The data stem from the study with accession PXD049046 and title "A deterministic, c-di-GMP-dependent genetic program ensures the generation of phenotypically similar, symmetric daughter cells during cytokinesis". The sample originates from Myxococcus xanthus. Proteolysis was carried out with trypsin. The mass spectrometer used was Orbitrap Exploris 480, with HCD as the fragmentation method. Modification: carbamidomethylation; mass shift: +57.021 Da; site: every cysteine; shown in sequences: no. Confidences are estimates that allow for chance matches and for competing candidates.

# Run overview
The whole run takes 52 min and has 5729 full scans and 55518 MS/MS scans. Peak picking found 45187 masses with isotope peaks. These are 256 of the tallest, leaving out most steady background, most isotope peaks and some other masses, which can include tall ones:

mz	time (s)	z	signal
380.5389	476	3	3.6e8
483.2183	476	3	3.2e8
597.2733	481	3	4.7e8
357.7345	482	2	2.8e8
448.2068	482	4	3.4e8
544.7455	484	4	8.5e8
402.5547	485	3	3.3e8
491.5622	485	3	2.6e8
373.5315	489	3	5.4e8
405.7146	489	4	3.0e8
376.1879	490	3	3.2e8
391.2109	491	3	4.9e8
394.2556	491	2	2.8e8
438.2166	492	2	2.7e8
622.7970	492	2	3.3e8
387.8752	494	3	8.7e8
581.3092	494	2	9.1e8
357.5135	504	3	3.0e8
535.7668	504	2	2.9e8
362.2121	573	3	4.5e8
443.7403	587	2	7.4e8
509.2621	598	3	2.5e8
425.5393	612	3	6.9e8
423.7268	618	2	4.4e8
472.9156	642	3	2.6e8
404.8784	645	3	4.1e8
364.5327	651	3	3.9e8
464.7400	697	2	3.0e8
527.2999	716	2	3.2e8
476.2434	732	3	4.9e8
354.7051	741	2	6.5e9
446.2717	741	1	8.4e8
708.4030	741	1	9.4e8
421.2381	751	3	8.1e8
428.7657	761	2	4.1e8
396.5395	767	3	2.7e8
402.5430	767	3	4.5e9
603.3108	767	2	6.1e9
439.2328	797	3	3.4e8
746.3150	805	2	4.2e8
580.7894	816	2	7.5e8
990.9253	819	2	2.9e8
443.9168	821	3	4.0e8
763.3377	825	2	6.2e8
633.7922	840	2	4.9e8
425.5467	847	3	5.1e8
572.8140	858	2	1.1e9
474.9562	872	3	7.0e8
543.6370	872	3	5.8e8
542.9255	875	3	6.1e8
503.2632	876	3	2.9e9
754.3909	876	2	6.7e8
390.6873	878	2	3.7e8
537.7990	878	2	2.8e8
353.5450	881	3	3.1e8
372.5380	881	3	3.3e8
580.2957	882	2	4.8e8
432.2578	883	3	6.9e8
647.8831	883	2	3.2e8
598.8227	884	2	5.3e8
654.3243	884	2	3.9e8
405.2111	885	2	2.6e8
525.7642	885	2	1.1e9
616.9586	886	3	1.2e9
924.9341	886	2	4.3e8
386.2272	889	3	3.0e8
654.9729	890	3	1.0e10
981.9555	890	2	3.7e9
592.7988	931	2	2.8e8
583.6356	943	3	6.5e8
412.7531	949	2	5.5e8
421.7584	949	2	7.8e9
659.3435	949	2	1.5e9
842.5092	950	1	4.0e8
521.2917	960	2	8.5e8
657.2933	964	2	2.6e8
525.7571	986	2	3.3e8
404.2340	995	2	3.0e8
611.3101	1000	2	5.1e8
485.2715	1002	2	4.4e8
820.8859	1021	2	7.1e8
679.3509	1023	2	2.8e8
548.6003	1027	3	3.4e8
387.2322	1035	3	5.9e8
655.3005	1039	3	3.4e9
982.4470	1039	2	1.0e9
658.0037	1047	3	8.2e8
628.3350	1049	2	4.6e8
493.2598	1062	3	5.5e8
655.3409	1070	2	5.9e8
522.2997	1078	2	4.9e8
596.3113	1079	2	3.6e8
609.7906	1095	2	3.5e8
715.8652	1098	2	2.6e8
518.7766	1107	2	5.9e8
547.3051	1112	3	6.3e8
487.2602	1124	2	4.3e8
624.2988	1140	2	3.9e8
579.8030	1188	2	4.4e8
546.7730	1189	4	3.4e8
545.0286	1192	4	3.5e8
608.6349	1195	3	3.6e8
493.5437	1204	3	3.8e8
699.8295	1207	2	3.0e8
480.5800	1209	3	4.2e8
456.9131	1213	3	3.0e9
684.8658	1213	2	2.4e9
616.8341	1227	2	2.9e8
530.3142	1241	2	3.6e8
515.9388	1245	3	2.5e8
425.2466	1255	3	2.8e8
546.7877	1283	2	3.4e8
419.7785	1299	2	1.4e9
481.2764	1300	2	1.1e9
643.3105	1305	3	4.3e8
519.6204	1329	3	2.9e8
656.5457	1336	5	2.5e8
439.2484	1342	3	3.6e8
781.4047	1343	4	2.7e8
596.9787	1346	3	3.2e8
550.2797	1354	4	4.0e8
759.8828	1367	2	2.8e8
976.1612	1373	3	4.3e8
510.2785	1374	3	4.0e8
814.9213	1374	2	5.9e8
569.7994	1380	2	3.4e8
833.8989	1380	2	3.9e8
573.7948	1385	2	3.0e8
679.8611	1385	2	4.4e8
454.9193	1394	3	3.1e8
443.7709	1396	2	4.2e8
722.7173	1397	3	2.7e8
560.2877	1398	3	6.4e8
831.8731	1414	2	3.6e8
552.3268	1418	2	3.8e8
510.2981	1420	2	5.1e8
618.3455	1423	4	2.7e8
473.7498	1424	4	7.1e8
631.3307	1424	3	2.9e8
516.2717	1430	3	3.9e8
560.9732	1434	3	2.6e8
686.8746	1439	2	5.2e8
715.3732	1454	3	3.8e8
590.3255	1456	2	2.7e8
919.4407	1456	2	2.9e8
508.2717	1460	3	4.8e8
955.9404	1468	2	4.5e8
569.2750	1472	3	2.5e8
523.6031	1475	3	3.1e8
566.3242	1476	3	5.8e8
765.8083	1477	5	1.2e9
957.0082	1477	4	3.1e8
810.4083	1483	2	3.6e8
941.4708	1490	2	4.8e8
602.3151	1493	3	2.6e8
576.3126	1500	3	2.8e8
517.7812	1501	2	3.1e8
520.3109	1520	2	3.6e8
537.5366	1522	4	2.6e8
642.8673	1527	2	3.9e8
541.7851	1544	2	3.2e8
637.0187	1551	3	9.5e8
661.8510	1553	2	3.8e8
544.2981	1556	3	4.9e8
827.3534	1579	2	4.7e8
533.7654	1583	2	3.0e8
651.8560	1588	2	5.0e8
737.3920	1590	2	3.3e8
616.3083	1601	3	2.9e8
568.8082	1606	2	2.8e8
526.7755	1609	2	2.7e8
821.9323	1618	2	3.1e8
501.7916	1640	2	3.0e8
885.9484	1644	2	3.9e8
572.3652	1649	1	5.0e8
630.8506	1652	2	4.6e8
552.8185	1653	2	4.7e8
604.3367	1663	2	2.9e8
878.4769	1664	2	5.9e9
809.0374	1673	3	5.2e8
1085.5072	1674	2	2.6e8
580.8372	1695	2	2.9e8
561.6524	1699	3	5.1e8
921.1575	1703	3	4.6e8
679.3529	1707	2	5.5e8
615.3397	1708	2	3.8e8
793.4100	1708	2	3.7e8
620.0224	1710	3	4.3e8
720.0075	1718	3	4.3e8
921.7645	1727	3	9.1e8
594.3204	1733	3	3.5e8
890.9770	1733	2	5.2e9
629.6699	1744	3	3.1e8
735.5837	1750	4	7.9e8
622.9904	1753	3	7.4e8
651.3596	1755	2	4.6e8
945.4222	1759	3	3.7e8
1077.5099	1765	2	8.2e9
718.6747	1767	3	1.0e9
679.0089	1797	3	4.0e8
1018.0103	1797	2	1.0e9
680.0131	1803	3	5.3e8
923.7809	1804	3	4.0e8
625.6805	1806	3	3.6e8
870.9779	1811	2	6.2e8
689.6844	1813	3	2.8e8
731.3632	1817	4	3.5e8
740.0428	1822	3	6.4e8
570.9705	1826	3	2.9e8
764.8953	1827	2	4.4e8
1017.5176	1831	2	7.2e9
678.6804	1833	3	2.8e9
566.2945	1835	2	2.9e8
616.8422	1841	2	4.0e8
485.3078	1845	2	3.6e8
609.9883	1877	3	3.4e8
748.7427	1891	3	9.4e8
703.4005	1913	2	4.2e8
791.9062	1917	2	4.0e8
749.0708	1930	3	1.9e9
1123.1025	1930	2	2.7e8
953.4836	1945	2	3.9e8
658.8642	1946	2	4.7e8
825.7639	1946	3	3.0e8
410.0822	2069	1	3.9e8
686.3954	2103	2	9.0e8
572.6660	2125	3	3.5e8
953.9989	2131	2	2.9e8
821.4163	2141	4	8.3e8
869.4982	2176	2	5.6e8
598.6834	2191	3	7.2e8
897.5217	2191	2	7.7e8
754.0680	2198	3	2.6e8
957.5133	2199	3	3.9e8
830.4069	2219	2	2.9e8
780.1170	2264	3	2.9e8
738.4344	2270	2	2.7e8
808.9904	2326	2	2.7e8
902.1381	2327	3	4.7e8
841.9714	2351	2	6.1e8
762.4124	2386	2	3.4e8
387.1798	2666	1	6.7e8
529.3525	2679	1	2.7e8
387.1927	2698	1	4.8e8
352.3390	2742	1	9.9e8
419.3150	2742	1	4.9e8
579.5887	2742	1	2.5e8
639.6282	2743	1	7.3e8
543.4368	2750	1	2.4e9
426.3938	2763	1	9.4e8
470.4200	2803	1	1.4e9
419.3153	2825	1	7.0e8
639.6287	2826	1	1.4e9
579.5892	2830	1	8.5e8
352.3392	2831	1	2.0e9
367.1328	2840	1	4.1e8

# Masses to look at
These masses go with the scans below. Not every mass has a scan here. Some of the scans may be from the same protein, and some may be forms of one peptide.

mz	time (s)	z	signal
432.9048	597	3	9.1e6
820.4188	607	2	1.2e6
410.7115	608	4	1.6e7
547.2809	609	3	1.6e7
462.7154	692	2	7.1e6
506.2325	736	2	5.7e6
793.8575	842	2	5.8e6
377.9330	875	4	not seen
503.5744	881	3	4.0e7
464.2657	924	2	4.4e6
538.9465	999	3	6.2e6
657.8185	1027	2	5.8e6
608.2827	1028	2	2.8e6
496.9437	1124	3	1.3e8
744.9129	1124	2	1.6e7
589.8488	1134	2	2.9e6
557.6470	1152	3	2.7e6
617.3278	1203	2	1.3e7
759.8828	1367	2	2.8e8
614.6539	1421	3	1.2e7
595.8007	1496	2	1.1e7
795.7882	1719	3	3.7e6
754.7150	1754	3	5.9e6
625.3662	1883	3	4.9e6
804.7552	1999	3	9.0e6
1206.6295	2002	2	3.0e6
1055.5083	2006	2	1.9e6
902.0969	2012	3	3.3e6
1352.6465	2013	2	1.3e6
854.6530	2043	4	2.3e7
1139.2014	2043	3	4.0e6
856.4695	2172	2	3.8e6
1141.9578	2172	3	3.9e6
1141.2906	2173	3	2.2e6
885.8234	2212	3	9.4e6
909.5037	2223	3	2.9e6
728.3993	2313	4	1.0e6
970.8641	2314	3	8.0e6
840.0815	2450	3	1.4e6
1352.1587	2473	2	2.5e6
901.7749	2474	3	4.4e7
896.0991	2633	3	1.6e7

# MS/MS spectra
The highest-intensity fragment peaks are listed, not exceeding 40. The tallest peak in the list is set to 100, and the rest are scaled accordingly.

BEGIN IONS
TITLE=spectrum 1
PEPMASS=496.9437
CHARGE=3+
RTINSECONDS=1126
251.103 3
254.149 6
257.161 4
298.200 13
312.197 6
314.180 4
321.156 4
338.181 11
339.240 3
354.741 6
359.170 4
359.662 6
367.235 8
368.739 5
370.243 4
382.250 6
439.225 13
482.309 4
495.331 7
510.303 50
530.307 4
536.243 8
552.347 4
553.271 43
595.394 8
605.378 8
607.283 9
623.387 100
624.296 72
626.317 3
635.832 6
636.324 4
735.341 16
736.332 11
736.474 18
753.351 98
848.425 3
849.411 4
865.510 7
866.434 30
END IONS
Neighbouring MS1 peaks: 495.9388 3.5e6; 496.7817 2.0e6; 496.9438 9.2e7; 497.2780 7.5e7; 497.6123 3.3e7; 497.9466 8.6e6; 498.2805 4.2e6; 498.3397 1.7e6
Peak annotations: b7 at 623.387; y6 at 753.351; b6 at 510.303; y4 at 553.271; y7 at 866.434; b8 at 736.474; y6-H2O at 735.341; y3 at 439.225; y6-NH3 at 736.332; y2 at 338.181; y5-NH3 at 607.283; b7-H2O at 605.378; internal-GPVL at 367.235; y4-NH3 at 536.243; a7 at 595.394; b9 at 865.510; b7 2+ at 312.197; internal-GPV at 254.149; b8 2+ at 368.739; a6 at 482.309; y7-NH3 at 849.411; b3 at 257.161; b4 at 314.180; y2-NH3 at 321.156; y7-H2O at 848.425
Best match: AGKGPVLLEANTYR
Confidence in the match: 99%

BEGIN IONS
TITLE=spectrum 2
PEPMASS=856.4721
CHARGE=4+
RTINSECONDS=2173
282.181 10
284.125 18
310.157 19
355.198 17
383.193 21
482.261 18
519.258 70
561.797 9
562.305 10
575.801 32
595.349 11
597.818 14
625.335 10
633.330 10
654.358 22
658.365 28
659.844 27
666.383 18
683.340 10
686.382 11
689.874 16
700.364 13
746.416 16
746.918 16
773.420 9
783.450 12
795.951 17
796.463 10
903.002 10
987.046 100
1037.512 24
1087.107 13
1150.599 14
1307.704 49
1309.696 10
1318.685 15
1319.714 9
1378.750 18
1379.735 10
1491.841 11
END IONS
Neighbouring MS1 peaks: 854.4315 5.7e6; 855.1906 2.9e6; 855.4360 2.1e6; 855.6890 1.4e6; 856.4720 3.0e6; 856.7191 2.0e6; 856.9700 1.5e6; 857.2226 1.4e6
Peak annotations: y19 2+ at 987.046; b8 2+ at 519.258; y12 at 1307.704; b9 2+ at 575.801; y19 3+ at 658.365; b11-H2O 2+ at 659.844; b8 at 1037.512; y12 2+ at 654.358; internal-PADV at 383.193; y13 at 1378.750; internal-PAD at 284.125; internal-PADVV at 482.261; y15 2+ at 795.951; b4 at 355.198; y13 2+ at 689.874; y14 2+ isotope at 746.918; y14 2+ at 746.416; b11-H2O at 1318.685; b9 at 1150.599; y21 2+ at 1087.107; y7 at 783.450; internal-PADVVL at 595.349; y14 at 1491.841; b7 at 683.340; internal-IPA at 282.181; y17 2+ at 903.002; b10 2+ at 625.335
Best match: SPAVQAEK(+226.08)LVSIPADVVLAPQVEAPRQPTGK with an M+1 precursor
Confidence in the match: 40%

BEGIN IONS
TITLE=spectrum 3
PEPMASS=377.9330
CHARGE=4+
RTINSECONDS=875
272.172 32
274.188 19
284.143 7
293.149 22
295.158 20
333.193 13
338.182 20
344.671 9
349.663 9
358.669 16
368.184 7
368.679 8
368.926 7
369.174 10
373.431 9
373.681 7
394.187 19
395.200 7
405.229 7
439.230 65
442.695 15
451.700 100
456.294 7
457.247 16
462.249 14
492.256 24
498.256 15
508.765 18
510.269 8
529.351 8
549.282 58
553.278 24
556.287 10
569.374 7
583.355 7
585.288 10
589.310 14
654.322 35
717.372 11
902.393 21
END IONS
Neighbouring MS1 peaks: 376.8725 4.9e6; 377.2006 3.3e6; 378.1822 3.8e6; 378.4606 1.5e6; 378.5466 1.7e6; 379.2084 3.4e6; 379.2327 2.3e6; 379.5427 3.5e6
Peak annotations: b8 2+ at 451.700; y3 at 439.230; y4-H2O at 492.256; b5 2+ at 293.149; b8 at 902.393; y5-H2O 2+ at 295.158; y2 at 338.182; b7 2+ at 394.187; b6 2+ at 358.669; b8-H2O 2+ at 442.695; b4 at 498.256; y5-H2O at 589.310; b5 at 585.288; b6-H2O 2+ at 349.663; precursor-H2O 4+ at 373.431; y4 at 510.269; b5-H2O 2+ at 284.143; precursor-H2O 4+ isotope at 373.681
Best match: FRGHSMADPATYR
Confidence in the match: 99%

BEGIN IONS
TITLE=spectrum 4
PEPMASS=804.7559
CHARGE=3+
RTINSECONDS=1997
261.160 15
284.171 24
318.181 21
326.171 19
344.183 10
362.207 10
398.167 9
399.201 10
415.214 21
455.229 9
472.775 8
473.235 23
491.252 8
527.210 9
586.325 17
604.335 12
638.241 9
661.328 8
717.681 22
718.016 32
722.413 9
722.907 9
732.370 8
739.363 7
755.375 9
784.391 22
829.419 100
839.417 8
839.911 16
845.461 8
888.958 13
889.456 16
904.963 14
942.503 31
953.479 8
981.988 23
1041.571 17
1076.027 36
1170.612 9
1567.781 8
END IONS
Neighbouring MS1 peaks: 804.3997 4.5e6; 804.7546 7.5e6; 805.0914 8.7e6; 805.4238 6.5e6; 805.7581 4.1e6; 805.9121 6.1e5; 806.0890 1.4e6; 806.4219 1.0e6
Peak annotations: y7 at 829.419; y8 at 942.503; y2 at 284.171; b4-H2O at 473.235; y14 2+ at 784.391; y7 2+ at 415.214; b3-H2O at 326.171; y9 at 1041.571; b5-H2O at 586.325; y15-NH3 2+ at 839.911; internal-FL at 261.160; y16 2+ at 904.963; b5 at 604.335; b3 at 344.183; internal-LTF at 362.207; y3 at 399.201; y10 at 1170.612; internal-QGPD at 398.167; y6 at 732.370; y5 at 661.328; b4 at 491.252; y14 at 1567.781; y15-H2O 2+ at 839.417
Best match: ELTFLLQGPDQEVLPAYVDHK
Confidence in the match: 99%

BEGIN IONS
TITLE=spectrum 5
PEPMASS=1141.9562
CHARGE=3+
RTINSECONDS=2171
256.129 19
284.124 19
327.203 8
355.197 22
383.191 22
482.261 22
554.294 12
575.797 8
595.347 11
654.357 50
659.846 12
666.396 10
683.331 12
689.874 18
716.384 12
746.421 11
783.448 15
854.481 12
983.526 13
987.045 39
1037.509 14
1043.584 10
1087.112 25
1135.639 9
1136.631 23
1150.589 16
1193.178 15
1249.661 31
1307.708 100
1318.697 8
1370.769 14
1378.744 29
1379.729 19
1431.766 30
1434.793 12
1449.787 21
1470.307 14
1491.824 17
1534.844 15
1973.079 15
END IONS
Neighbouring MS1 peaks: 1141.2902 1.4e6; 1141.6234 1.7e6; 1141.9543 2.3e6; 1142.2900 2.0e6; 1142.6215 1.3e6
Peak annotations: y12 at 1307.708; y12 2+ at 654.357; y19 2+ at 987.045; b10 at 1249.661; b12-H2O at 1431.766; y13 at 1378.744; y21 2+ at 1087.112; y22 2+ at 1136.631; internal-PADVV at 482.261; b4 at 355.197; internal-PADV at 383.191; b12 at 1449.787; b3 at 256.129; internal-PAD at 284.124; y13 2+ at 689.874; y14 at 1491.824; b9 at 1150.589; y7 at 783.448; y23 2+ at 1193.178; y19 at 1973.079; y26 2+ at 1470.307; b8 at 1037.509; y9 at 983.526; b11-H2O 2+ at 659.846; b7 at 683.331; y8 at 854.481; y25 2+ at 1434.793; b6 at 554.294; b12-H2O 2+ at 716.384; y14 2+ at 746.421; internal-PADVVL at 595.347; y20 2+ at 1043.584; a4 at 327.203; b9 2+ at 575.797; b11-H2O at 1318.697
Best match: SPAVQAEK(+226.08)LVSIPADVVLAPQVEAPRQPTGK with an M+2 precursor
Confidence in the match: 90%

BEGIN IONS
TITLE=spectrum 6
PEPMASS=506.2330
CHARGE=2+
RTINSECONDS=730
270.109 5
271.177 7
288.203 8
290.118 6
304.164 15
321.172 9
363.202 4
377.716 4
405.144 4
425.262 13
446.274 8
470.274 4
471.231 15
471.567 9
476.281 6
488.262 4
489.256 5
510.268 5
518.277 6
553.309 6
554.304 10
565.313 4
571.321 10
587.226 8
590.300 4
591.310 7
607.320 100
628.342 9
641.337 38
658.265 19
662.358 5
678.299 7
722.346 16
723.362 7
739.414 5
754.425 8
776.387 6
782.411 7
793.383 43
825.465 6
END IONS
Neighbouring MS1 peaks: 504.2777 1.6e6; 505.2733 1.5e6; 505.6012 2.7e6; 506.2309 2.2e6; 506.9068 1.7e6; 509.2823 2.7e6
Peak annotations: y5 at 607.320; y7 at 793.383; y6 at 722.346; y5 2+ at 304.164; b3 at 290.118; y4 at 510.268; b4 at 405.144
Best match: SMADPATYR
Confidence in the match: 98%

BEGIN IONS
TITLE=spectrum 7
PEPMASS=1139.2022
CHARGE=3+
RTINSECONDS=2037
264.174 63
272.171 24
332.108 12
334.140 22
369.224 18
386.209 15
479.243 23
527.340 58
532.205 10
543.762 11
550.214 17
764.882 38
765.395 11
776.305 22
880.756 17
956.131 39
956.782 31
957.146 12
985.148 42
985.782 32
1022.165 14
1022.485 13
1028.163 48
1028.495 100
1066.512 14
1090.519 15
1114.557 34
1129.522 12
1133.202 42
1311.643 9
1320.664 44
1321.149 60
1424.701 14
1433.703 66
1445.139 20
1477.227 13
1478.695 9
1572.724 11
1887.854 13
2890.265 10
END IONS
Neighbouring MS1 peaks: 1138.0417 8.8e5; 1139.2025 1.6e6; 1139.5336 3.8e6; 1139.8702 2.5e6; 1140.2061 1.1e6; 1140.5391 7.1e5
Peak annotations: y26 3+ isotope at 1028.495; y24 2+ at 1433.703; y4 2+ at 264.174; y4 at 527.340; y26 3+ at 1028.163; y22 2+ at 1320.664; precursor-H2O 3+ at 1133.202; y13 2+ at 764.882; y18 2+ at 1114.557; y2 at 272.171; y8 2+ at 479.243; b7 at 776.305; b3 at 334.140; b25 2+ at 1445.139; b5 at 550.214; y6 2+ at 386.209; y24-H2O 2+ at 1424.701; y25 2+ at 1477.227; b16 at 1887.854; internal-DES at 332.108; b27 2+ at 1572.724; y9 2+ at 543.762; b5-H2O at 532.205; y22-H2O 2+ at 1311.643
Best match: FADESPEPSLDELWRDTIVEEGEEDVRPR
Confidence in the match: 90%

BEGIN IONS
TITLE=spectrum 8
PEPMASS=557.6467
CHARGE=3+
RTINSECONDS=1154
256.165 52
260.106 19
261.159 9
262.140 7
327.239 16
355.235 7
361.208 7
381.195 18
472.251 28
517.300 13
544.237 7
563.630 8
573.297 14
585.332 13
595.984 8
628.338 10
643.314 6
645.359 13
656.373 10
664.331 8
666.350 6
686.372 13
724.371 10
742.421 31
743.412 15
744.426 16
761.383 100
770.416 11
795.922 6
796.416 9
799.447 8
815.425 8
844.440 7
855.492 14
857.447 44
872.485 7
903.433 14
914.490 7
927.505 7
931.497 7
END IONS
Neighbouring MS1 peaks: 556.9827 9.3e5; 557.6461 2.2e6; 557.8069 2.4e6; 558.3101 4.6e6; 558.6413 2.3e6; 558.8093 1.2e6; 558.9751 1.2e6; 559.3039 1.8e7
Peak annotations: y7 at 744.426; y6 at 645.359; y5 at 517.300; b7 at 799.447; y8 at 872.485; y2 at 262.140; b8 at 927.505; y3 at 361.208
Best match: KHVGYTLQVQGVVDK
Confidence in the match: 99%

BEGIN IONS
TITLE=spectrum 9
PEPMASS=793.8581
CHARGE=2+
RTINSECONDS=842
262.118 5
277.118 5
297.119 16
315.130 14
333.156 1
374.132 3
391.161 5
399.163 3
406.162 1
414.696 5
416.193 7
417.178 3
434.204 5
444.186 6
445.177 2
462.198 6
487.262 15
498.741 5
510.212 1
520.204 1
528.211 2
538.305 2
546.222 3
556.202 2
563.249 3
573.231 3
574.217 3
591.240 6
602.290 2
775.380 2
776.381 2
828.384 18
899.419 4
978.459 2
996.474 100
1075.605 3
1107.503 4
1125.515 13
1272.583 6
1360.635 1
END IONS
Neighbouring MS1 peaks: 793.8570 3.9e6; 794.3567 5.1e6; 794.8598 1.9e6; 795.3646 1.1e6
Peak annotations: y10 at 996.474; y8 at 828.384; b3-H2O at 297.119; y5 at 487.262; b3 at 315.130; y11 at 1125.515; b4 at 462.198; b5 at 591.240; b4-H2O at 444.186; y12 at 1272.583; a4 at 434.204; internal-NF at 262.118; internal-NFE at 391.161; internal-FE at 277.118; y10 2+ at 498.741; y8 2+ at 414.696; y9 at 899.419; y11-H2O at 1107.503; a5 at 563.249; b5-NH3 at 574.217; b5-H2O at 573.231; b4-NH3 at 445.177; y6 at 602.290; y10-H2O at 978.459; internal-ANF at 333.156
Best match: EANFEPAPEDGPGTR
Confidence in the match: 99%

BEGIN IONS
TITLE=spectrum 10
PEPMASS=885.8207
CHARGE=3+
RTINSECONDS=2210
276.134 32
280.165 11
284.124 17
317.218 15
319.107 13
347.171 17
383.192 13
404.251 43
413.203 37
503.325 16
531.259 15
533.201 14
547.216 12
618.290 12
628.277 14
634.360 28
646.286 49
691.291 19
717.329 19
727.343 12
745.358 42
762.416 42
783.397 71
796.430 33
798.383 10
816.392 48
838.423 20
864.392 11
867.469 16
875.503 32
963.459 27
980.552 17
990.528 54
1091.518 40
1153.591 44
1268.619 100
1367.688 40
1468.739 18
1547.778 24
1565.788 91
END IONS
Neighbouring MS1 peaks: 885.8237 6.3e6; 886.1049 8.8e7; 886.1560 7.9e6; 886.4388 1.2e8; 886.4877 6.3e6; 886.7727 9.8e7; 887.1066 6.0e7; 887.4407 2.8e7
Peak annotations: y7 at 796.430; y9 at 980.552; y8 at 867.469
Best match: VQAEK(+226.08)LVSIPADVVLAPQVEAPR
Confidence in the match: 40%

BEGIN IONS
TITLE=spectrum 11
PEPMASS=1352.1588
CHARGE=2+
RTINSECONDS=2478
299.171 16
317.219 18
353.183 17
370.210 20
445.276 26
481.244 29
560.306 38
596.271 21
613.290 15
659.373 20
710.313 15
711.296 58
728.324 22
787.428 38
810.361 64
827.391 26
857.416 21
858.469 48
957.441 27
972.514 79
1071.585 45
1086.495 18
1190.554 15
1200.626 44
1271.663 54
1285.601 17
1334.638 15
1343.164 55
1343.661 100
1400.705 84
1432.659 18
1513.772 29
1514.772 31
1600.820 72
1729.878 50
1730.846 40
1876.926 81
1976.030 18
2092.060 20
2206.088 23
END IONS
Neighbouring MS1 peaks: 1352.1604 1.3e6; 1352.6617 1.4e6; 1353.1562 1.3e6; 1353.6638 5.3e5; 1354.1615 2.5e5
Peak annotations: precursor-NH3 2+ at 1343.661; y13 at 1400.705; y17 at 1876.926; y9 at 972.514; y15 at 1600.820; b8-NH3 at 810.361; b7-NH3 at 711.296; precursor-H2O 2+ at 1343.164; y12 at 1271.663; y16 at 1729.878; y8 at 858.469; y10 at 1071.585; y11 at 1200.626; y5 at 560.306; y7 at 787.428; y14 isotope at 1514.772; y14 at 1513.772; b5-NH3 at 481.244; b9-NH3 at 957.441; b8 at 827.391; y4 at 445.276; b7 at 728.324; b6-NH3 at 596.271; b4 at 370.210; y6 at 659.373; y3 at 317.219; b13 at 1432.659; b12-H2O at 1285.601; b4-NH3 at 353.183; b3 at 299.171; b7-H2O at 710.313; b6 at 613.290
Best match: QGLAQDDVFESIEAEVNAQVDQAVK
Confidence in the match: 99%

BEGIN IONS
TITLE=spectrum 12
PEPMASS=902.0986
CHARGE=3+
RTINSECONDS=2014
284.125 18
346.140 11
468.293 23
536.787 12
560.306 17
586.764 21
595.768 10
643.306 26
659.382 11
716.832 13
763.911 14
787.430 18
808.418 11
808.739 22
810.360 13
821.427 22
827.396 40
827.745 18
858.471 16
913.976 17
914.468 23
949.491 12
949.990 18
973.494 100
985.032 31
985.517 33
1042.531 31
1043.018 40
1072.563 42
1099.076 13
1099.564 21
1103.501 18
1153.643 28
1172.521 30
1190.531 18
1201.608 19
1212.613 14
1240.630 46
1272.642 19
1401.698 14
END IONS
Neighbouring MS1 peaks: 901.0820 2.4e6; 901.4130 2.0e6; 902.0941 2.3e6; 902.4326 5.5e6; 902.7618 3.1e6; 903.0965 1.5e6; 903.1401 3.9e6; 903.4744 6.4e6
Compared with scan 11, the neutral mass is about 0.97 Da heavier. Shared peaks include that scan's b8, y5, y6, y7 and y8. Moved by the same mass: that scan's y9 to 973.494, y10 to 1072.563, y11 to 1201.608, y12 to 1272.642, y13 to 1401.698.
Peak annotations: y9 at 973.494; y10 at 1072.563; b8 at 827.396; b11-H2O at 1172.521; y12 at 1272.642; y11 at 1201.608; b11 at 1190.531; b10 at 1103.501; y7 at 787.430; y5 at 560.306; y8 at 858.471; y13 at 1401.698; b8-NH3 at 810.360; y10 2+ at 536.787; y6 at 659.382
Best match: QGLAQDDVFESIEAEVN(+0.98)AQVDQAVK
Confidence in the match: 99%

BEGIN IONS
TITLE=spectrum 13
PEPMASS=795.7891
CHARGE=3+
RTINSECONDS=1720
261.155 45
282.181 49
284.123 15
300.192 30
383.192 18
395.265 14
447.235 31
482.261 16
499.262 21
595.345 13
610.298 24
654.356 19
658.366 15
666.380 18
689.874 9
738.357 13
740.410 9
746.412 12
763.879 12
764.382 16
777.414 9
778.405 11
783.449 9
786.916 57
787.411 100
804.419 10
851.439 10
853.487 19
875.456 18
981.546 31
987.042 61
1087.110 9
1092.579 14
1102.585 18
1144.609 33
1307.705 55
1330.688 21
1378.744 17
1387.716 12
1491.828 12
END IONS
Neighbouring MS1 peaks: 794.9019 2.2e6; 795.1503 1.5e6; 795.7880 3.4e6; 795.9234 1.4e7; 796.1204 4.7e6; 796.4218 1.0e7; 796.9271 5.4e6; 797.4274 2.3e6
Peak annotations: y19 2+ at 987.042; y12 at 1307.705; b3-H2O at 282.181; b3 at 300.192; y12 2+ at 654.356; internal-PADV at 383.192; y13 at 1378.744; internal-PADVV at 482.261; internal-PAD at 284.123; b4-H2O at 395.265; internal-PADVVL at 595.345; y14 2+ at 746.412; y14 at 1491.828; y7 at 783.449; y13 2+ at 689.874; y21 2+ at 1087.110
Best match: LVSIPADVVLAPQVEAPRQPTGK
Confidence in the match: 90%

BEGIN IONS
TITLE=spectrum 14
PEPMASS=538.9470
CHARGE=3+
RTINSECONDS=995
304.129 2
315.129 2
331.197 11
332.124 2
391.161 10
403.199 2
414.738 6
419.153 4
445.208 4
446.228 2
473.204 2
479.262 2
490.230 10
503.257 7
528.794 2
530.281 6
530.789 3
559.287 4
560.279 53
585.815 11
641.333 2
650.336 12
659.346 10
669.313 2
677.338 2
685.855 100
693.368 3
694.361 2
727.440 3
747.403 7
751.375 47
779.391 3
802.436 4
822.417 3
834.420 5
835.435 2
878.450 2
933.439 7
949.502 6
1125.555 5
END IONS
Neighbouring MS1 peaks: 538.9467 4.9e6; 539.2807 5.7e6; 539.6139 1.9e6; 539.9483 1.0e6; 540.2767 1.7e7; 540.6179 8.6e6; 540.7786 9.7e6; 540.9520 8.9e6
Peak annotations: y12 2+ at 685.855; y13 2+ at 751.375; y11 2+ at 650.336; y10 2+ at 585.815; y7 2+ at 414.738; y5 at 559.287; b4 at 445.208; y8 2+ at 479.262; y12-NH3 2+ at 677.338; internal-AEN at 315.129; y9 2+ at 528.794; y11-H2O 2+ at 641.333
Best match: IMAENVELRPSEAR
Confidence in the match: 99%

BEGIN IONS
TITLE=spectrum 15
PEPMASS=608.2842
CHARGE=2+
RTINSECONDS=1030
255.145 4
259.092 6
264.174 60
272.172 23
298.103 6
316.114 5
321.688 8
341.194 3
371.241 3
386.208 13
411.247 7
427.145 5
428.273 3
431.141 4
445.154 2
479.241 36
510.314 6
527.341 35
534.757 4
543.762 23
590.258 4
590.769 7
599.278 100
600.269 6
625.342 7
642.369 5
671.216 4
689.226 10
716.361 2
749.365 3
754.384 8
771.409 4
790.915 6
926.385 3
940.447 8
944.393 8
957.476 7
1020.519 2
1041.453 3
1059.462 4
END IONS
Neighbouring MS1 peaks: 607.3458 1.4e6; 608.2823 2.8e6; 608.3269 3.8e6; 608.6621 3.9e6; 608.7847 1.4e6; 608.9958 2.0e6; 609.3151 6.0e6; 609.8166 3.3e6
Compared with scan 7, the neutral mass is about 2200.03 Da lighter. The peaks in common include scan 7's y2, y4, y6 2+, y8 2+ and y9 2+.
Peak annotations: precursor-H2O 2+ at 599.278; y8 2+ at 479.241; y4 at 527.341; y9 2+ at 543.762; y2 at 272.172; y6 2+ at 386.208; b6 at 689.226; y6-NH3 at 754.384; y8-NH3 at 940.447; b8 at 944.393; y5 2+ at 321.688; y5-NH3 at 625.342; y3-NH3 at 411.247; y8 at 957.476; b2 at 259.092; y4-NH3 at 510.314; b3-H2O at 298.103; b4-H2O at 427.145; b3 at 316.114; y5 at 642.369; y9-H2O 2+ at 534.757; internal-GEED at 431.141; y2-NH3 at 255.145; y6 at 771.409; b6-H2O at 671.216; y3 at 428.273; b8-H2O at 926.385; b9 at 1041.453; b4 at 445.154
Best match: EEGEEDVRPR
Confidence in the match: 99%

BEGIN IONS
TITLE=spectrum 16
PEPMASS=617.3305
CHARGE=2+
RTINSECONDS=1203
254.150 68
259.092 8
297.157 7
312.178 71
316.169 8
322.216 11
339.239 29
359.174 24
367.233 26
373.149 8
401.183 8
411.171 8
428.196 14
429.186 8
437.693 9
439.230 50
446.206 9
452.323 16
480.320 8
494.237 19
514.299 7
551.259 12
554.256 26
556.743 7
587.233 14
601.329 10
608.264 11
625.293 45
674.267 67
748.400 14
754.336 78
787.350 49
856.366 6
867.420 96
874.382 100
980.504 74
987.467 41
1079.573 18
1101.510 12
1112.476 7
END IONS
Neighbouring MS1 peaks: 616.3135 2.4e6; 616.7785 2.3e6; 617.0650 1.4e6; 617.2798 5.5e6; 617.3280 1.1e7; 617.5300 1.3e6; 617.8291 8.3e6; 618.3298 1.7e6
Peak annotations: y7 at 867.420; y6 at 754.336; y8 at 980.504; b3 at 254.150; y3 at 439.230; y5 at 625.293; a4 at 339.239; y4 at 554.256; b4 at 367.233; y9 at 1079.573; a5 at 452.323; y5-NH3 at 608.264; b5 at 480.320
Best match: GPVLLEAN(+0.98)TYR
Confidence in the match: 99%

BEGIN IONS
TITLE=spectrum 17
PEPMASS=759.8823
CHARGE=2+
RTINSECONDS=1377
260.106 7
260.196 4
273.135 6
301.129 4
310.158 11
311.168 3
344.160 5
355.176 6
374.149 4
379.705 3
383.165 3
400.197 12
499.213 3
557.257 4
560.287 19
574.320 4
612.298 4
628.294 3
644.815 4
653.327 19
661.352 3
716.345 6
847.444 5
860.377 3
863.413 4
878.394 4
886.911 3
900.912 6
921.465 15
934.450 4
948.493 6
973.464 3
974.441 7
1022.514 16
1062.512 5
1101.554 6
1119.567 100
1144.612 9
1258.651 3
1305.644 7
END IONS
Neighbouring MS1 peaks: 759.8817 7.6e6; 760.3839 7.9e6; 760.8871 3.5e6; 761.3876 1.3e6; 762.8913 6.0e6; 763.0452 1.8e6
Peak annotations: y10 at 1119.567; y10 2+ at 560.287; y11 2+ at 653.327; y9 at 1022.514; y8 at 921.465; b3 at 400.197; y11 at 1305.644; internal-NW-CO at 273.135; y10-H2O at 1101.554; y11-NH3 2+ at 644.815; internal-PSGQEL at 612.298; y2 at 260.196; internal-NW at 301.129; y5 at 574.320; y6 at 661.352; internal-PSGQE at 499.213; y7 2+ at 379.705
Best match: VNWPTYPSGQELK
Confidence in the match: 99%

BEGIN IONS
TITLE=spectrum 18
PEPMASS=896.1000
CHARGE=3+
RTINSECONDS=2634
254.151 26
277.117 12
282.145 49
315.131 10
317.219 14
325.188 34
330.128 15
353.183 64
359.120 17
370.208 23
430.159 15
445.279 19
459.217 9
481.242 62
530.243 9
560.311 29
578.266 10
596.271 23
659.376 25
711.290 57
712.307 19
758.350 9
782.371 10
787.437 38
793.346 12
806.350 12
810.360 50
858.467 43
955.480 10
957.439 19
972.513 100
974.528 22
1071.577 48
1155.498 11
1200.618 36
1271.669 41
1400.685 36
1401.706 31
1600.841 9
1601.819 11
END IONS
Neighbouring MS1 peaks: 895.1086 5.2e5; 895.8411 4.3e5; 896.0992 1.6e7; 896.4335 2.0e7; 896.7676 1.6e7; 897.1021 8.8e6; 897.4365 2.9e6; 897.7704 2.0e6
Against scan 11, the neutral mass is about 17.02 Da lighter. Recurring here: scan 11's y7, y8, y9, y10, y11, y12, y13 and y15. Shifted by that mass: scan 11's b3 to 282.145, b4 to 353.183, b6 to 596.271, b7 to 711.290, b8 to 810.360.
Peak annotations: y9 at 972.513; b4 at 353.183; b5 at 481.242; b7 at 711.290; b8 at 810.360; b3 at 282.145; y10 at 1071.577; y8 at 858.467; y12 at 1271.669; y7 at 787.437; y11 at 1200.618; y13 at 1400.685; a4 at 325.188; y5 at 560.311; a3 at 254.151; y6 at 659.376; internal-GLAQ at 370.208; b6 at 596.271; b9 at 957.439; y4 at 445.279; internal-QDD at 359.120; internal-AQDD at 430.159; internal-DDV at 330.128; y3 at 317.219; b8-NH3 at 793.346; internal-FE at 277.117; b11-H2O at 1155.498; b6-H2O at 578.266; y9-NH3 at 955.480; a8 at 782.371; internal-AQD at 315.131; y15 at 1600.841
Best match: (-17.03)-QGLAQDDVFESIEAEVNAQVDQAVK
Confidence in the match: 99%

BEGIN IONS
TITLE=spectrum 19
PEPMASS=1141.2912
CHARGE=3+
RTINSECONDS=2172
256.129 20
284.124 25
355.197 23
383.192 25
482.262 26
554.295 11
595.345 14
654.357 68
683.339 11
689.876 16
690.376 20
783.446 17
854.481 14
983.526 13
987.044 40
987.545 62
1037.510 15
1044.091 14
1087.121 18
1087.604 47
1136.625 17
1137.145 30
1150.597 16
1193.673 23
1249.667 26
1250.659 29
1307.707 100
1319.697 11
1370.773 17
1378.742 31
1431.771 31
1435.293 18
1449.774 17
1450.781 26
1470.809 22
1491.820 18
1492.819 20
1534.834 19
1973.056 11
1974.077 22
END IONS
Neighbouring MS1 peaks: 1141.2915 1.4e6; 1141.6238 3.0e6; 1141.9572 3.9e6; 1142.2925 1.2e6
Peak annotations: y12 at 1307.707; y12 2+ at 654.357; y19 2+ isotope at 987.545; y19 2+ at 987.044; b12-H2O at 1431.771; y13 at 1378.742; b10 at 1249.667; b12 isotope at 1450.781; internal-PADVV at 482.262; internal-PAD at 284.124; internal-PADV at 383.192; b4 at 355.197; b3 at 256.129; y13 2+ isotope at 690.376; y14 isotope at 1492.819; y14 at 1491.820; y7 at 783.446; y22 2+ at 1136.625; b12 at 1449.774; b9 at 1150.597; y13 2+ at 689.876; b8 at 1037.510; y8 at 854.481; internal-PADVVL at 595.345; y9 at 983.526; b7 at 683.339; b6 at 554.295
Best match: SPAVQAEK(+226.08)LVSIPADVVLAPQVEAPRQPTGK
Confidence in the match: 35%

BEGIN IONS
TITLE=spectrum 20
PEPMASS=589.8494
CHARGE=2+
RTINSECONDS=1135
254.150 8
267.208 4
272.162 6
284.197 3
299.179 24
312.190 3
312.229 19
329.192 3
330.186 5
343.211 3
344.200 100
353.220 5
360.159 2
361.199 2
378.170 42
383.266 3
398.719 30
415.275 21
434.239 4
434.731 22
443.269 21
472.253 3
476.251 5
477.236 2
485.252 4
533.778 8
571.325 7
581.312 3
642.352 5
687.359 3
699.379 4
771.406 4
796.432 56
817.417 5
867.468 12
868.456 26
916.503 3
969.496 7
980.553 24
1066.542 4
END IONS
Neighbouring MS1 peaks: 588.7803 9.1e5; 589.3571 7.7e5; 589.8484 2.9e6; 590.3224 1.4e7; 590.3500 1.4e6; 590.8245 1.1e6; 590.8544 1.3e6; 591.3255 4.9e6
Peak annotations: y7 at 796.432; y7 2+ at 398.719; y9 at 980.553; b3 at 312.229; y8 at 867.468; y5 at 571.325; y8 2+ at 434.239; y6 at 699.379; y4 at 472.253; b4 at 383.266; internal-VLA at 284.197; y3 at 343.211
Best match: VVLAPQVEAPR
Confidence in the match: 99%

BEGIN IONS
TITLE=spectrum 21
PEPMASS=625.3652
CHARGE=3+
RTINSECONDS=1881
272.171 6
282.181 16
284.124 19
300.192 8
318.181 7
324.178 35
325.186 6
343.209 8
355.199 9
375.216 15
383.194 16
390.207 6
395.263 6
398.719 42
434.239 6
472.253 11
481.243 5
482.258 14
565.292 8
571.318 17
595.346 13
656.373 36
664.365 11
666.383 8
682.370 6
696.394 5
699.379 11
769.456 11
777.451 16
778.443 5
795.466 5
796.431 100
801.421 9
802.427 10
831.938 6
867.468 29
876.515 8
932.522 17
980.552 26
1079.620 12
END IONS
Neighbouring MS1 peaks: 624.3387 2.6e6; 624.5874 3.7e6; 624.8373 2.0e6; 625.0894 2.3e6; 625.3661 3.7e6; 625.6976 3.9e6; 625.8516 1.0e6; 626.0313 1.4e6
Compared with scan 13, the neutral mass is about 511.27 Da lighter. The peaks in common include that scan's b3. Moved by the same mass, divided by the ion's charge: that scan's y7 to 272.171 (y2 here), y12 to 796.431 (y7 here), y12 2+ to 398.719 (y7 2+ here), y13 to 867.468 (y8 here), y13 2+ to 434.239 (y8 2+ here).
Peak annotations: y7 at 796.431; y7 2+ at 398.719; y8 at 867.468; y9 at 980.552; internal-PAD at 284.124; y5 at 571.318; internal-PADV at 383.194; b3-H2O at 282.181; b8-H2O at 777.451; internal-PADVV at 482.258; internal-PADVVL at 595.346; y10 at 1079.620; y6 at 699.379; y4 at 472.253; y3 at 343.209; b9-H2O at 876.515; b3 at 300.192; internal-PQV at 325.186; b4-H2O at 395.263; y2 at 272.171; y8 2+ at 434.239; y7-NH3 2+ at 390.207; b7 at 696.394; b8 at 795.466
Best match: LVSIPADVVLAPQVEAPR
Confidence in the match: 99%

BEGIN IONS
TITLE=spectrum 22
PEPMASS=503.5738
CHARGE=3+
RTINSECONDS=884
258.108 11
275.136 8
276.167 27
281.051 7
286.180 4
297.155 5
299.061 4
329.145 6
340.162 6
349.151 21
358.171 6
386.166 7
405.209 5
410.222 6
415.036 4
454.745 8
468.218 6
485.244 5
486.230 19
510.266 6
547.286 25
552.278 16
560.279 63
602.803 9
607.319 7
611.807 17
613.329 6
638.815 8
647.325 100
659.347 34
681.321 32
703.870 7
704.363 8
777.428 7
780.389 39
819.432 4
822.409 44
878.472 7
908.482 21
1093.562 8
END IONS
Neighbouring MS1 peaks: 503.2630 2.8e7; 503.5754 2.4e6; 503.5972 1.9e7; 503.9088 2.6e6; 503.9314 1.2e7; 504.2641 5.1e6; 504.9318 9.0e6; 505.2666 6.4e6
Peak annotations: y12 2+ at 681.321; y5 at 607.319; y4 at 510.266
Best match: FRGHSMADPATYR
Confidence in the match: 90%
Another precursor seems to contribute: TLAEGQKVEFETR, 3+, precursor 503.26. Ions: y2 at 276.167; y3 at 405.209; y4 at 552.278; y6 at 780.389; y7 at 908.482; y9 at 1093.562

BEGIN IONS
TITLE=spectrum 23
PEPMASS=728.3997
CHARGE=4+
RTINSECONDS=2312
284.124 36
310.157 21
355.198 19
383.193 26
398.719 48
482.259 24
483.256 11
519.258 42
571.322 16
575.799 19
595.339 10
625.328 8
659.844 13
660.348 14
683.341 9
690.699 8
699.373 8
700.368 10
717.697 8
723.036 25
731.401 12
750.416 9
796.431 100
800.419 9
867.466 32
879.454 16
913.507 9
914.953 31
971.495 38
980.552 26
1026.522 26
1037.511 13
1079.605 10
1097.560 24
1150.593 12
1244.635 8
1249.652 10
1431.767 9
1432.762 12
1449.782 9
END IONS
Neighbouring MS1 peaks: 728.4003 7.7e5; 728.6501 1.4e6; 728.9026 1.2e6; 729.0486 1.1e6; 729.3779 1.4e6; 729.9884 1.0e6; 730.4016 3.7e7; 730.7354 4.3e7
Compared with scan 21, the neutral mass is about 1036.50 Da heavier. The peaks in common include scan 21's y5, y6, y7, y7 2+, y8, y9 and y10.
Peak annotations: y7 at 796.431; y7 2+ at 398.719; b8 2+ at 519.258; internal-PAD at 284.124; y8 at 867.466; y9 at 980.552; internal-PADV at 383.193; y9-NH3 2+ at 482.259; b4 at 355.198; b9 2+ at 575.799; y5 at 571.322; b11-NH3 2+ at 660.348; b11-H2O 2+ at 659.844; b8 at 1037.511; y14 2+ at 731.401; b9 at 1150.593; b12-NH3 at 1432.762; b5 at 483.256; y10 at 1079.605; b10 at 1249.652; b14-H2O 2+ at 800.419; b12 at 1449.782; b7 at 683.341; b12-H2O at 1431.767; b10 2+ at 625.328; y6 at 699.373
Best match: SPAVQAEK(+226.08)LVSIPADVVLAPQVEAPR
Confidence in the match: 85%

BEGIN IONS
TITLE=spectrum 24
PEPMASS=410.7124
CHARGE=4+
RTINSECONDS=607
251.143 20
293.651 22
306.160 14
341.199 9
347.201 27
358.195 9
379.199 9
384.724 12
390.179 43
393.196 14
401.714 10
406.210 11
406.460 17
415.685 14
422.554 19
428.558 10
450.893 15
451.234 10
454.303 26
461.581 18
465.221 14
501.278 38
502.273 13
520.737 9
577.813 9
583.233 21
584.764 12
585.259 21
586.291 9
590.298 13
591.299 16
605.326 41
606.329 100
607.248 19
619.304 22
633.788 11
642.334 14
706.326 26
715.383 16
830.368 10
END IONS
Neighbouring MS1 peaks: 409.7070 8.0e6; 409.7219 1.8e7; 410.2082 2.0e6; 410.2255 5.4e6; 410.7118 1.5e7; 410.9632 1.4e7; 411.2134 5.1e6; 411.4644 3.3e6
Peak annotations: y9 3+ at 347.201; y4 at 454.303; b5-H2O at 583.233; b10-NH3 2+ at 585.259; y12 3+ at 461.581; precursor-NH3 4+ at 406.460; y11 2+ at 642.334; b10-H2O 2+ at 584.764; precursor-H2O 4+ at 406.210; b11-NH3 2+ at 633.788; y11 3+ at 428.558; y10 2+ at 577.813
Best match: QEVEDERKGDPIPK
Confidence in the match: 90%

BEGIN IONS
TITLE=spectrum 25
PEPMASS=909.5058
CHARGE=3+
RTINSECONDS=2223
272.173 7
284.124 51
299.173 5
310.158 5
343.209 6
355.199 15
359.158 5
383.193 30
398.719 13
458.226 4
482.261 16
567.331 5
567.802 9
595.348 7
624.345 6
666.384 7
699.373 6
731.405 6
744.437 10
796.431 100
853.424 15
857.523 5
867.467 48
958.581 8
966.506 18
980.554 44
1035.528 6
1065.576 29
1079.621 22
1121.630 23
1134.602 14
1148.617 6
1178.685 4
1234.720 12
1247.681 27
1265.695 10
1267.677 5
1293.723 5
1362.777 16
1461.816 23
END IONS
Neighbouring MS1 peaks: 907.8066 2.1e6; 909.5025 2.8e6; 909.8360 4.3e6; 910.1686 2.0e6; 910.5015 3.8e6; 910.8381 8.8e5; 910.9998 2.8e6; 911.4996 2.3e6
Relative to scan 23, this peptide measures about 184.07 Da lighter. The peaks in common include that scan's y6, y7, y7 2+, y8, y9, y10 and y14 2+. Shifted by that mass: that scan's b5 to 299.173 (b3 here), b8 to 853.424 (b6 here), b9 to 966.506 (b7 here), b10 to 1065.576 (b8 here), b12 to 1265.695 (b10 here).
Peak annotations: y7 at 796.431; internal-PAD at 284.124; y8 at 867.467; y9 at 980.554; internal-PADV at 383.193; b8 at 1065.576; b10-H2O at 1247.681; y14 at 1461.816; y10 at 1079.621; b7 at 966.506; y9-NH3 2+ at 482.261; b6 at 853.424; b9-H2O at 1134.602; y7 2+ at 398.719; b10 at 1265.695; b9-H2O 2+ at 567.802; internal-PADVVL at 595.348; y2 at 272.173; b10-H2O 2+ at 624.345; y14 2+ at 731.405; y3 at 343.209; y6 at 699.373; y12 at 1293.723; internal-K(+226.08)LV at 567.331; b3 at 299.173; b23-H2O 2+ at 1267.677; y11 at 1178.685
Best match: AVQAEK(+226.08)LVSIPADVVLAPQVEAPR
Confidence in the match: 90%

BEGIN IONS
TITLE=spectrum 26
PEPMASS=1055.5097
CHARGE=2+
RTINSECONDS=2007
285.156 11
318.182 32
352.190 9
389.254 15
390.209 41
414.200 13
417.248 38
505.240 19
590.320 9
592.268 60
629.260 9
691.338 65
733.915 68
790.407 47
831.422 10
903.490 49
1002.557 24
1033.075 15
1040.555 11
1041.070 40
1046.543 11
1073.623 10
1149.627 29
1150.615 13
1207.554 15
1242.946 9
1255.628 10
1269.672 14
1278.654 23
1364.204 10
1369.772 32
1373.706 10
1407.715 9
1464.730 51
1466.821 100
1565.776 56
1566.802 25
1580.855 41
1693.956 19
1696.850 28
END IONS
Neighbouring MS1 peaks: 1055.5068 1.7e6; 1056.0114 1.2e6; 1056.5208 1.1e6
Peak annotations: y7 at 691.338; y6 at 592.268; y15 at 1565.776; y14 at 1464.730; y9 at 903.490; y8 at 790.407; y4 at 390.209; y11 at 1149.627; y10 at 1002.557; y12 at 1278.654; y5 at 505.240; b4 at 414.200; b3 at 285.156; b6-NH3 at 629.260; y13 at 1407.715
Best match: GNLEMTGEEFVLVVSN(+0.98)GGTR
Confidence in the match: 99%

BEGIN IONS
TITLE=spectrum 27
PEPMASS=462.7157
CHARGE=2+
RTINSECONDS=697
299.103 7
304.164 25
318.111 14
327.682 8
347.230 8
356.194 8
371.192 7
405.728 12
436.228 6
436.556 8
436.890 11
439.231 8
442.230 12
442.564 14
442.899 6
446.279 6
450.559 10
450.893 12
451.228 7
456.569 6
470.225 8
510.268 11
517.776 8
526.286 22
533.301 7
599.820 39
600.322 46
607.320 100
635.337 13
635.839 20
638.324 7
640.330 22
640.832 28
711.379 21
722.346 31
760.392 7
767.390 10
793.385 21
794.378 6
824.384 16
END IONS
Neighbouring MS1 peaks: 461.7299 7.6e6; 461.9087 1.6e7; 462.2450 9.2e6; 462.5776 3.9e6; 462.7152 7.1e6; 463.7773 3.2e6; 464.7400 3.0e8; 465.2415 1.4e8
Relative to scan 6, this peptide measures about 87.03 Da lighter. Shared peaks include scan 6's y4, y5, y5 2+, y6 and y7. Shifted by that mass: scan 6's b4 to 318.111 (b3 here).
Peak annotations: y5 at 607.320; y6 at 722.346; y5 2+ at 304.164; y7 at 793.385; b3 at 318.111; y4 at 510.268; y3 at 439.231
Best match: MADPATYR
Confidence in the match: 99%

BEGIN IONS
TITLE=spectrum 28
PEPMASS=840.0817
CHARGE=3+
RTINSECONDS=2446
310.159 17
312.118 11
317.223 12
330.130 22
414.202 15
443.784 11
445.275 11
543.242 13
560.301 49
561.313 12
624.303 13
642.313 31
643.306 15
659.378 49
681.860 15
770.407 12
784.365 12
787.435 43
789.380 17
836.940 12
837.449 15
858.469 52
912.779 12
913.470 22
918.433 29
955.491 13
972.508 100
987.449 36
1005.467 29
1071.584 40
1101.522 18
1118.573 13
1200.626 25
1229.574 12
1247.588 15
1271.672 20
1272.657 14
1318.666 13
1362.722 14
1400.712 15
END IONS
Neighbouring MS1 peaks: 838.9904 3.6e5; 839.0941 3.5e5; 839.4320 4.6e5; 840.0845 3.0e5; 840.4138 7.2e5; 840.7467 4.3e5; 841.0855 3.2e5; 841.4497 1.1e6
Compared with scan 11, this peptide measures about 185.08 Da lighter. Shared peaks include that scan's y6, y7, y8, y9, y10, y11, y12 and y13. Shifted by that mass: that scan's b7 to 543.242 (b5 here), b8 to 642.313 (b6 here), b13 to 1247.588 (b11 here).
Peak annotations: y9 at 972.508; y8 at 858.469; y6 at 659.378; y5 at 560.301; y7 at 787.435; y10 at 1071.584; b9-H2O at 987.449; b6 at 642.313; b8 at 918.433; b9 at 1005.467; y11 at 1200.626; internal-DDV at 330.130; y12 at 1271.672; b10-NH3 at 1101.522; b7 at 789.380; y13 at 1400.712; b11 at 1247.588; internal-AEVN at 414.202; b6-H2O at 624.303; y9-NH3 at 955.491; b5 at 543.242; b11-H2O at 1229.574; y3 at 317.223; y7-NH3 at 770.407; y4 at 445.275
Best match: LAQDDVFESIEAEVNAQVDQAVK
Confidence in the match: 99%

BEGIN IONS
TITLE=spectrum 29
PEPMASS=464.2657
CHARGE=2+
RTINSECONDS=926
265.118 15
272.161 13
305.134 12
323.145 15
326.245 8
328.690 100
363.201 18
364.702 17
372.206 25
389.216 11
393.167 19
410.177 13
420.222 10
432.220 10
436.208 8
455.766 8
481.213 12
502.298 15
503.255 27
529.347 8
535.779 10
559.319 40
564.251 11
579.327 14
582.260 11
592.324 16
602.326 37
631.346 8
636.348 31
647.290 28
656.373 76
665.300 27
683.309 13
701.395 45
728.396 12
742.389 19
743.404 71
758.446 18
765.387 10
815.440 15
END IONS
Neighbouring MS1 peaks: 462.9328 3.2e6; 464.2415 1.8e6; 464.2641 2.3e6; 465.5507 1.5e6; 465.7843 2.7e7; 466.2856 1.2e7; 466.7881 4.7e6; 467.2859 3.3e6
Peak annotations: y6 2+ at 328.690; y6 at 656.373; y7 at 743.404; y5 at 559.319; y7 2+ at 372.206; y7-H2O 2+ at 363.201; y4 at 502.298; b3 at 272.161; y3 at 389.216
Best match: ALSPGLVDR
Confidence in the match: 99%

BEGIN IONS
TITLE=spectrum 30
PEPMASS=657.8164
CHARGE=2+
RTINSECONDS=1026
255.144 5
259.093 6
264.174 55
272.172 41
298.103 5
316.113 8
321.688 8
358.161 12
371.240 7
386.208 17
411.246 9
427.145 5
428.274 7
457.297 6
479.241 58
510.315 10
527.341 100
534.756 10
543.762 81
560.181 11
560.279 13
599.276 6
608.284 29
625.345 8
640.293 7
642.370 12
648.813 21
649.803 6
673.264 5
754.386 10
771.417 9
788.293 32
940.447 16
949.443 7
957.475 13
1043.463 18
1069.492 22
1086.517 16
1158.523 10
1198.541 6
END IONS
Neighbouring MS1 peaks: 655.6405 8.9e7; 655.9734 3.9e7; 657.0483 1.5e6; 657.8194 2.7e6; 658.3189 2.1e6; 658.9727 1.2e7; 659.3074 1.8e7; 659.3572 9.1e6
Relative to scan 15, this peptide measures about 99.06 Da heavier. The two peak together, so the shorter may have broken off the longer in the ion source. Recurring here: that scan's y4, y5, y5 2+, y6, y6 2+, y8, y8 2+ and y9 2+. Moved by the same mass: that scan's b2 to 358.161 (b3 here), b6 to 788.293 (b7 here), b8 to 1043.463 (b9 here).
Peak annotations: y4 at 527.341; y9 2+ at 543.762; y8 2+ at 479.241; y2 at 272.172; b7 at 788.293; y10 2+ at 608.284; y9-NH3 at 1069.492; precursor-H2O 2+ at 648.813; b9 at 1043.463; y6 2+ at 386.208; y9 at 1086.517; y8-NH3 at 940.447; y8 at 957.475; b3 at 358.161; y5 at 642.370; y9-H2O 2+ at 534.756; y6-NH3 at 754.386; y4-NH3 at 510.315; y6 at 771.417; y3-NH3 at 411.246; y5 2+ at 321.688; y5-NH3 at 625.345; internal-EEG at 316.113; y3 at 428.274; internal-EE at 259.093; y10-NH3 at 1198.541; y10-H2O 2+ at 599.276; internal-EEG-H2O at 298.103; b6 at 673.264; y2-NH3 at 255.144
Best match: VEEGEEDVRPR
Confidence in the match: 99%

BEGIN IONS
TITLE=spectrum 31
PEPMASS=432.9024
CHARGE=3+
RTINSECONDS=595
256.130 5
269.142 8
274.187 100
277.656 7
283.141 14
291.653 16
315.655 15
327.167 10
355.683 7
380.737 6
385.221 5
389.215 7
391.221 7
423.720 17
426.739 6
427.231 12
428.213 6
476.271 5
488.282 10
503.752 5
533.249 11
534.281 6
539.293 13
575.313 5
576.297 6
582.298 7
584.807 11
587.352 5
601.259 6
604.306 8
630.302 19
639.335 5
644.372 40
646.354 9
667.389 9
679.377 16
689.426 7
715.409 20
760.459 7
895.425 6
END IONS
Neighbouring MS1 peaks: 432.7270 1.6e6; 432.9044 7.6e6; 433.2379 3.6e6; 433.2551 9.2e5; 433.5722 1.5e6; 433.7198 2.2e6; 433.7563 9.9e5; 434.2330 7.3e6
Peak annotations: y2 at 274.187; y6 at 644.372; y7 at 715.409; b5 2+ at 291.653; b5-NH3 2+ at 283.141; precursor-NH3 3+ at 427.231; y11 2+ at 584.807; y4 at 488.282; b6 2+ at 327.167; y3 at 389.215; b5 at 582.298; b7 2+ at 355.683; y11-NH3 2+ at 576.297; y8 2+ at 426.739; b4-NH3 at 428.213; y10 2+ at 534.281; y5 at 587.352; b10-NH3 2+ at 503.752
Best match: KTTNHAGVVDVR
Confidence in the match: 90%

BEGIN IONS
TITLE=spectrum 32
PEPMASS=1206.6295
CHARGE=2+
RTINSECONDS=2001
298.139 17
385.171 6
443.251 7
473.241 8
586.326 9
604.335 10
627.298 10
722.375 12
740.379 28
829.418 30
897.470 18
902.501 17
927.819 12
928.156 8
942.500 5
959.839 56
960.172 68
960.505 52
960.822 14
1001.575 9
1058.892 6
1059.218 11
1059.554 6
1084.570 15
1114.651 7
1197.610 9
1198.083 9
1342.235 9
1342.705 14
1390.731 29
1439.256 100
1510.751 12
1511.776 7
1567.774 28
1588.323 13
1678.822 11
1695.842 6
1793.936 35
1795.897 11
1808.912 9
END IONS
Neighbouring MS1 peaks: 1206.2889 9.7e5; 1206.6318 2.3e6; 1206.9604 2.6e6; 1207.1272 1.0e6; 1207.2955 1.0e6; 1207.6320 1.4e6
The same neutral mass as scan 4, at another charge and at about the same time. The peaks in common include scan 4's b5, y7, y8 and y14.
Peak annotations: y7 at 829.418; y14 at 1567.774; b8 at 902.501; y13 at 1510.751; y15-NH3 at 1678.822; b5 at 604.335; y16 at 1808.912; b5-H2O at 586.326; precursor-H2O 2+ at 1197.610; b4-H2O at 473.241; y15 at 1695.842; y8 at 942.500
Best match: ELTFLLQGPDQEVLPAYVDHK
Confidence in the match: 90%
Another precursor seems to contribute: LLESPEAPPPLTGSATYVPGMAEGHLVGGNLSVLSR, 3+, precursor 1206.29. Ions: b4 at 443.251; b7 at 740.379; y10 at 1001.575; y11 at 1114.651; y18 at 1793.936

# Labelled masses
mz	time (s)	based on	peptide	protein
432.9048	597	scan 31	KTTNHAGVVDVR	Uncharacterized protein (Q1D4N7)
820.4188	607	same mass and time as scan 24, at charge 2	QEVEDERKGDPIPK	pdhA
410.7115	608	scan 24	QEVEDERKGDPIPK	pdhA
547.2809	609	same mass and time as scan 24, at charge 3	QEVEDERKGDPIPK	pdhA
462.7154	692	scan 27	MADPATYR	pdhA
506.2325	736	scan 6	SMADPATYR	pdhA
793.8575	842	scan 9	EANFEPAPEDGPGTR	Uncharacterized protein (Q1D4N7)
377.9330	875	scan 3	FRGHSMADPATYR	pdhA
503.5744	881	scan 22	FRGHSMADPATYR	pdhA
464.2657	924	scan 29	ALSPGLVDR	Uncharacterized protein (Q1D4N7)
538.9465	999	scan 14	IMAENVELRPSEAR	Uncharacterized protein (Q1D4N7)
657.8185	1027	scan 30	VEEGEEDVRPR	pdhA
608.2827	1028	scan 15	EEGEEDVRPR	pdhA
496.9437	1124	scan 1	AGKGPVLLEANTYR	pdhA
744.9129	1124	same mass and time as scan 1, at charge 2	AGKGPVLLEANTYR	pdhA
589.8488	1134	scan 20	VVLAPQVEAPR	Phosphoribosyl transferase (A0A7Y4IP55)
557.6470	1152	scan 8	KHVGYTLQVQGVVDK	Uncharacterized protein (Q1D4N7)
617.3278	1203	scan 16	GPVLLEAN(+0.98)TYR	pdhA
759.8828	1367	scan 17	VNWPTYPSGQELK	pdhA
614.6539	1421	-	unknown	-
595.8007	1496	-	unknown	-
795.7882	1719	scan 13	LVSIPADVVLAPQVEAPRQPTGK	Phosphoribosyl transferase (A0A7Y4IP55)
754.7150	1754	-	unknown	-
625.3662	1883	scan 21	LVSIPADVVLAPQVEAPR	Phosphoribosyl transferase (A0A7Y4IP55)
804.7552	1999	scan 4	ELTFLLQGPDQEVLPAYVDHK	Uncharacterized protein (Q1D4N7)
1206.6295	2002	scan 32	ELTFLLQGPDQEVLPAYVDHK	Uncharacterized protein (Q1D4N7)
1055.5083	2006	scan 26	GNLEMTGEEFVLVVSN(+0.98)GGTR	Uncharacterized protein (Q1D4N7)
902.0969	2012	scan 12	QGLAQDDVFESIEAEVN(+0.98)AQVDQAVK	pdhA
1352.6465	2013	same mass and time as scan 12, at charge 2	QGLAQDDVFESIEAEVN(+0.98)AQVDQAVK	pdhA
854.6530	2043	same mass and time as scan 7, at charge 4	FADESPEPSLDELWRDTIVEEGEEDVRPR	pdhA
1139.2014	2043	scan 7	FADESPEPSLDELWRDTIVEEGEEDVRPR	pdhA
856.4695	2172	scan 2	SPAVQAEK(+226.08)LVSIPADVVLAPQVEAPRQPTGK with an M+1 precursor (only a guess)	Phosphoribosyl transferase (A0A7Y4IP55), if the peptide is right
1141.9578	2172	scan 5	SPAVQAEK(+226.08)LVSIPADVVLAPQVEAPRQPTGK with an M+2 precursor	Phosphoribosyl transferase (A0A7Y4IP55)
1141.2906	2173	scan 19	SPAVQAEK(+226.08)LVSIPADVVLAPQVEAPRQPTGK (only a guess)	Phosphoribosyl transferase (A0A7Y4IP55), if the peptide is right
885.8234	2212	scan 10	VQAEK(+226.08)LVSIPADVVLAPQVEAPR (only a guess)	Phosphoribosyl transferase (A0A7Y4IP55), if the peptide is right
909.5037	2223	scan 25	AVQAEK(+226.08)LVSIPADVVLAPQVEAPR	Phosphoribosyl transferase (A0A7Y4IP55)
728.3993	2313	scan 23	SPAVQAEK(+226.08)LVSIPADVVLAPQVEAPR	Phosphoribosyl transferase (A0A7Y4IP55)
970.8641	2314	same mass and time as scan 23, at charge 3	SPAVQAEK(+226.08)LVSIPADVVLAPQVEAPR	Phosphoribosyl transferase (A0A7Y4IP55)
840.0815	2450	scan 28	LAQDDVFESIEAEVNAQVDQAVK	pdhA
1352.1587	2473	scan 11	QGLAQDDVFESIEAEVNAQVDQAVK	pdhA
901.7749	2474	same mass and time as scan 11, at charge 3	QGLAQDDVFESIEAEVNAQVDQAVK	pdhA
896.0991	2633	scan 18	(-17.03)-QGLAQDDVFESIEAEVNAQVDQAVK	pdhA

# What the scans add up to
- Scans 1, 3, 6, 7, 11, 12, 15, 16, 17, 18, 22, 24, 27, 28 and 30: 12 peptides of Pyruvate dehydrogenase E1 component subunit alpha (pdhA, Q1D8Y8). These scans cover residues 244-270, 273-286, 294-347 and 355-367 of its 389 residues.
- Scans 4, 8, 9, 14, 26, 29, 31 and 32: 7 peptides of Uncharacterized protein (MXAN_4211, Q1D4N7). These scans cover residues 189-209, 218-229, 280-299, 317-331, 339-352, 406-420 and 441-449 of its 459 residues.
- Scans 5, 13, 20, 21, 23 and 25: 6 peptides of Phosphoribosyl transferase (HNV28_31810, A0A7Y4IP55). These scans cover residues 40-70 of its 247 residues. Scans 2, 10 and 19 may belong here too.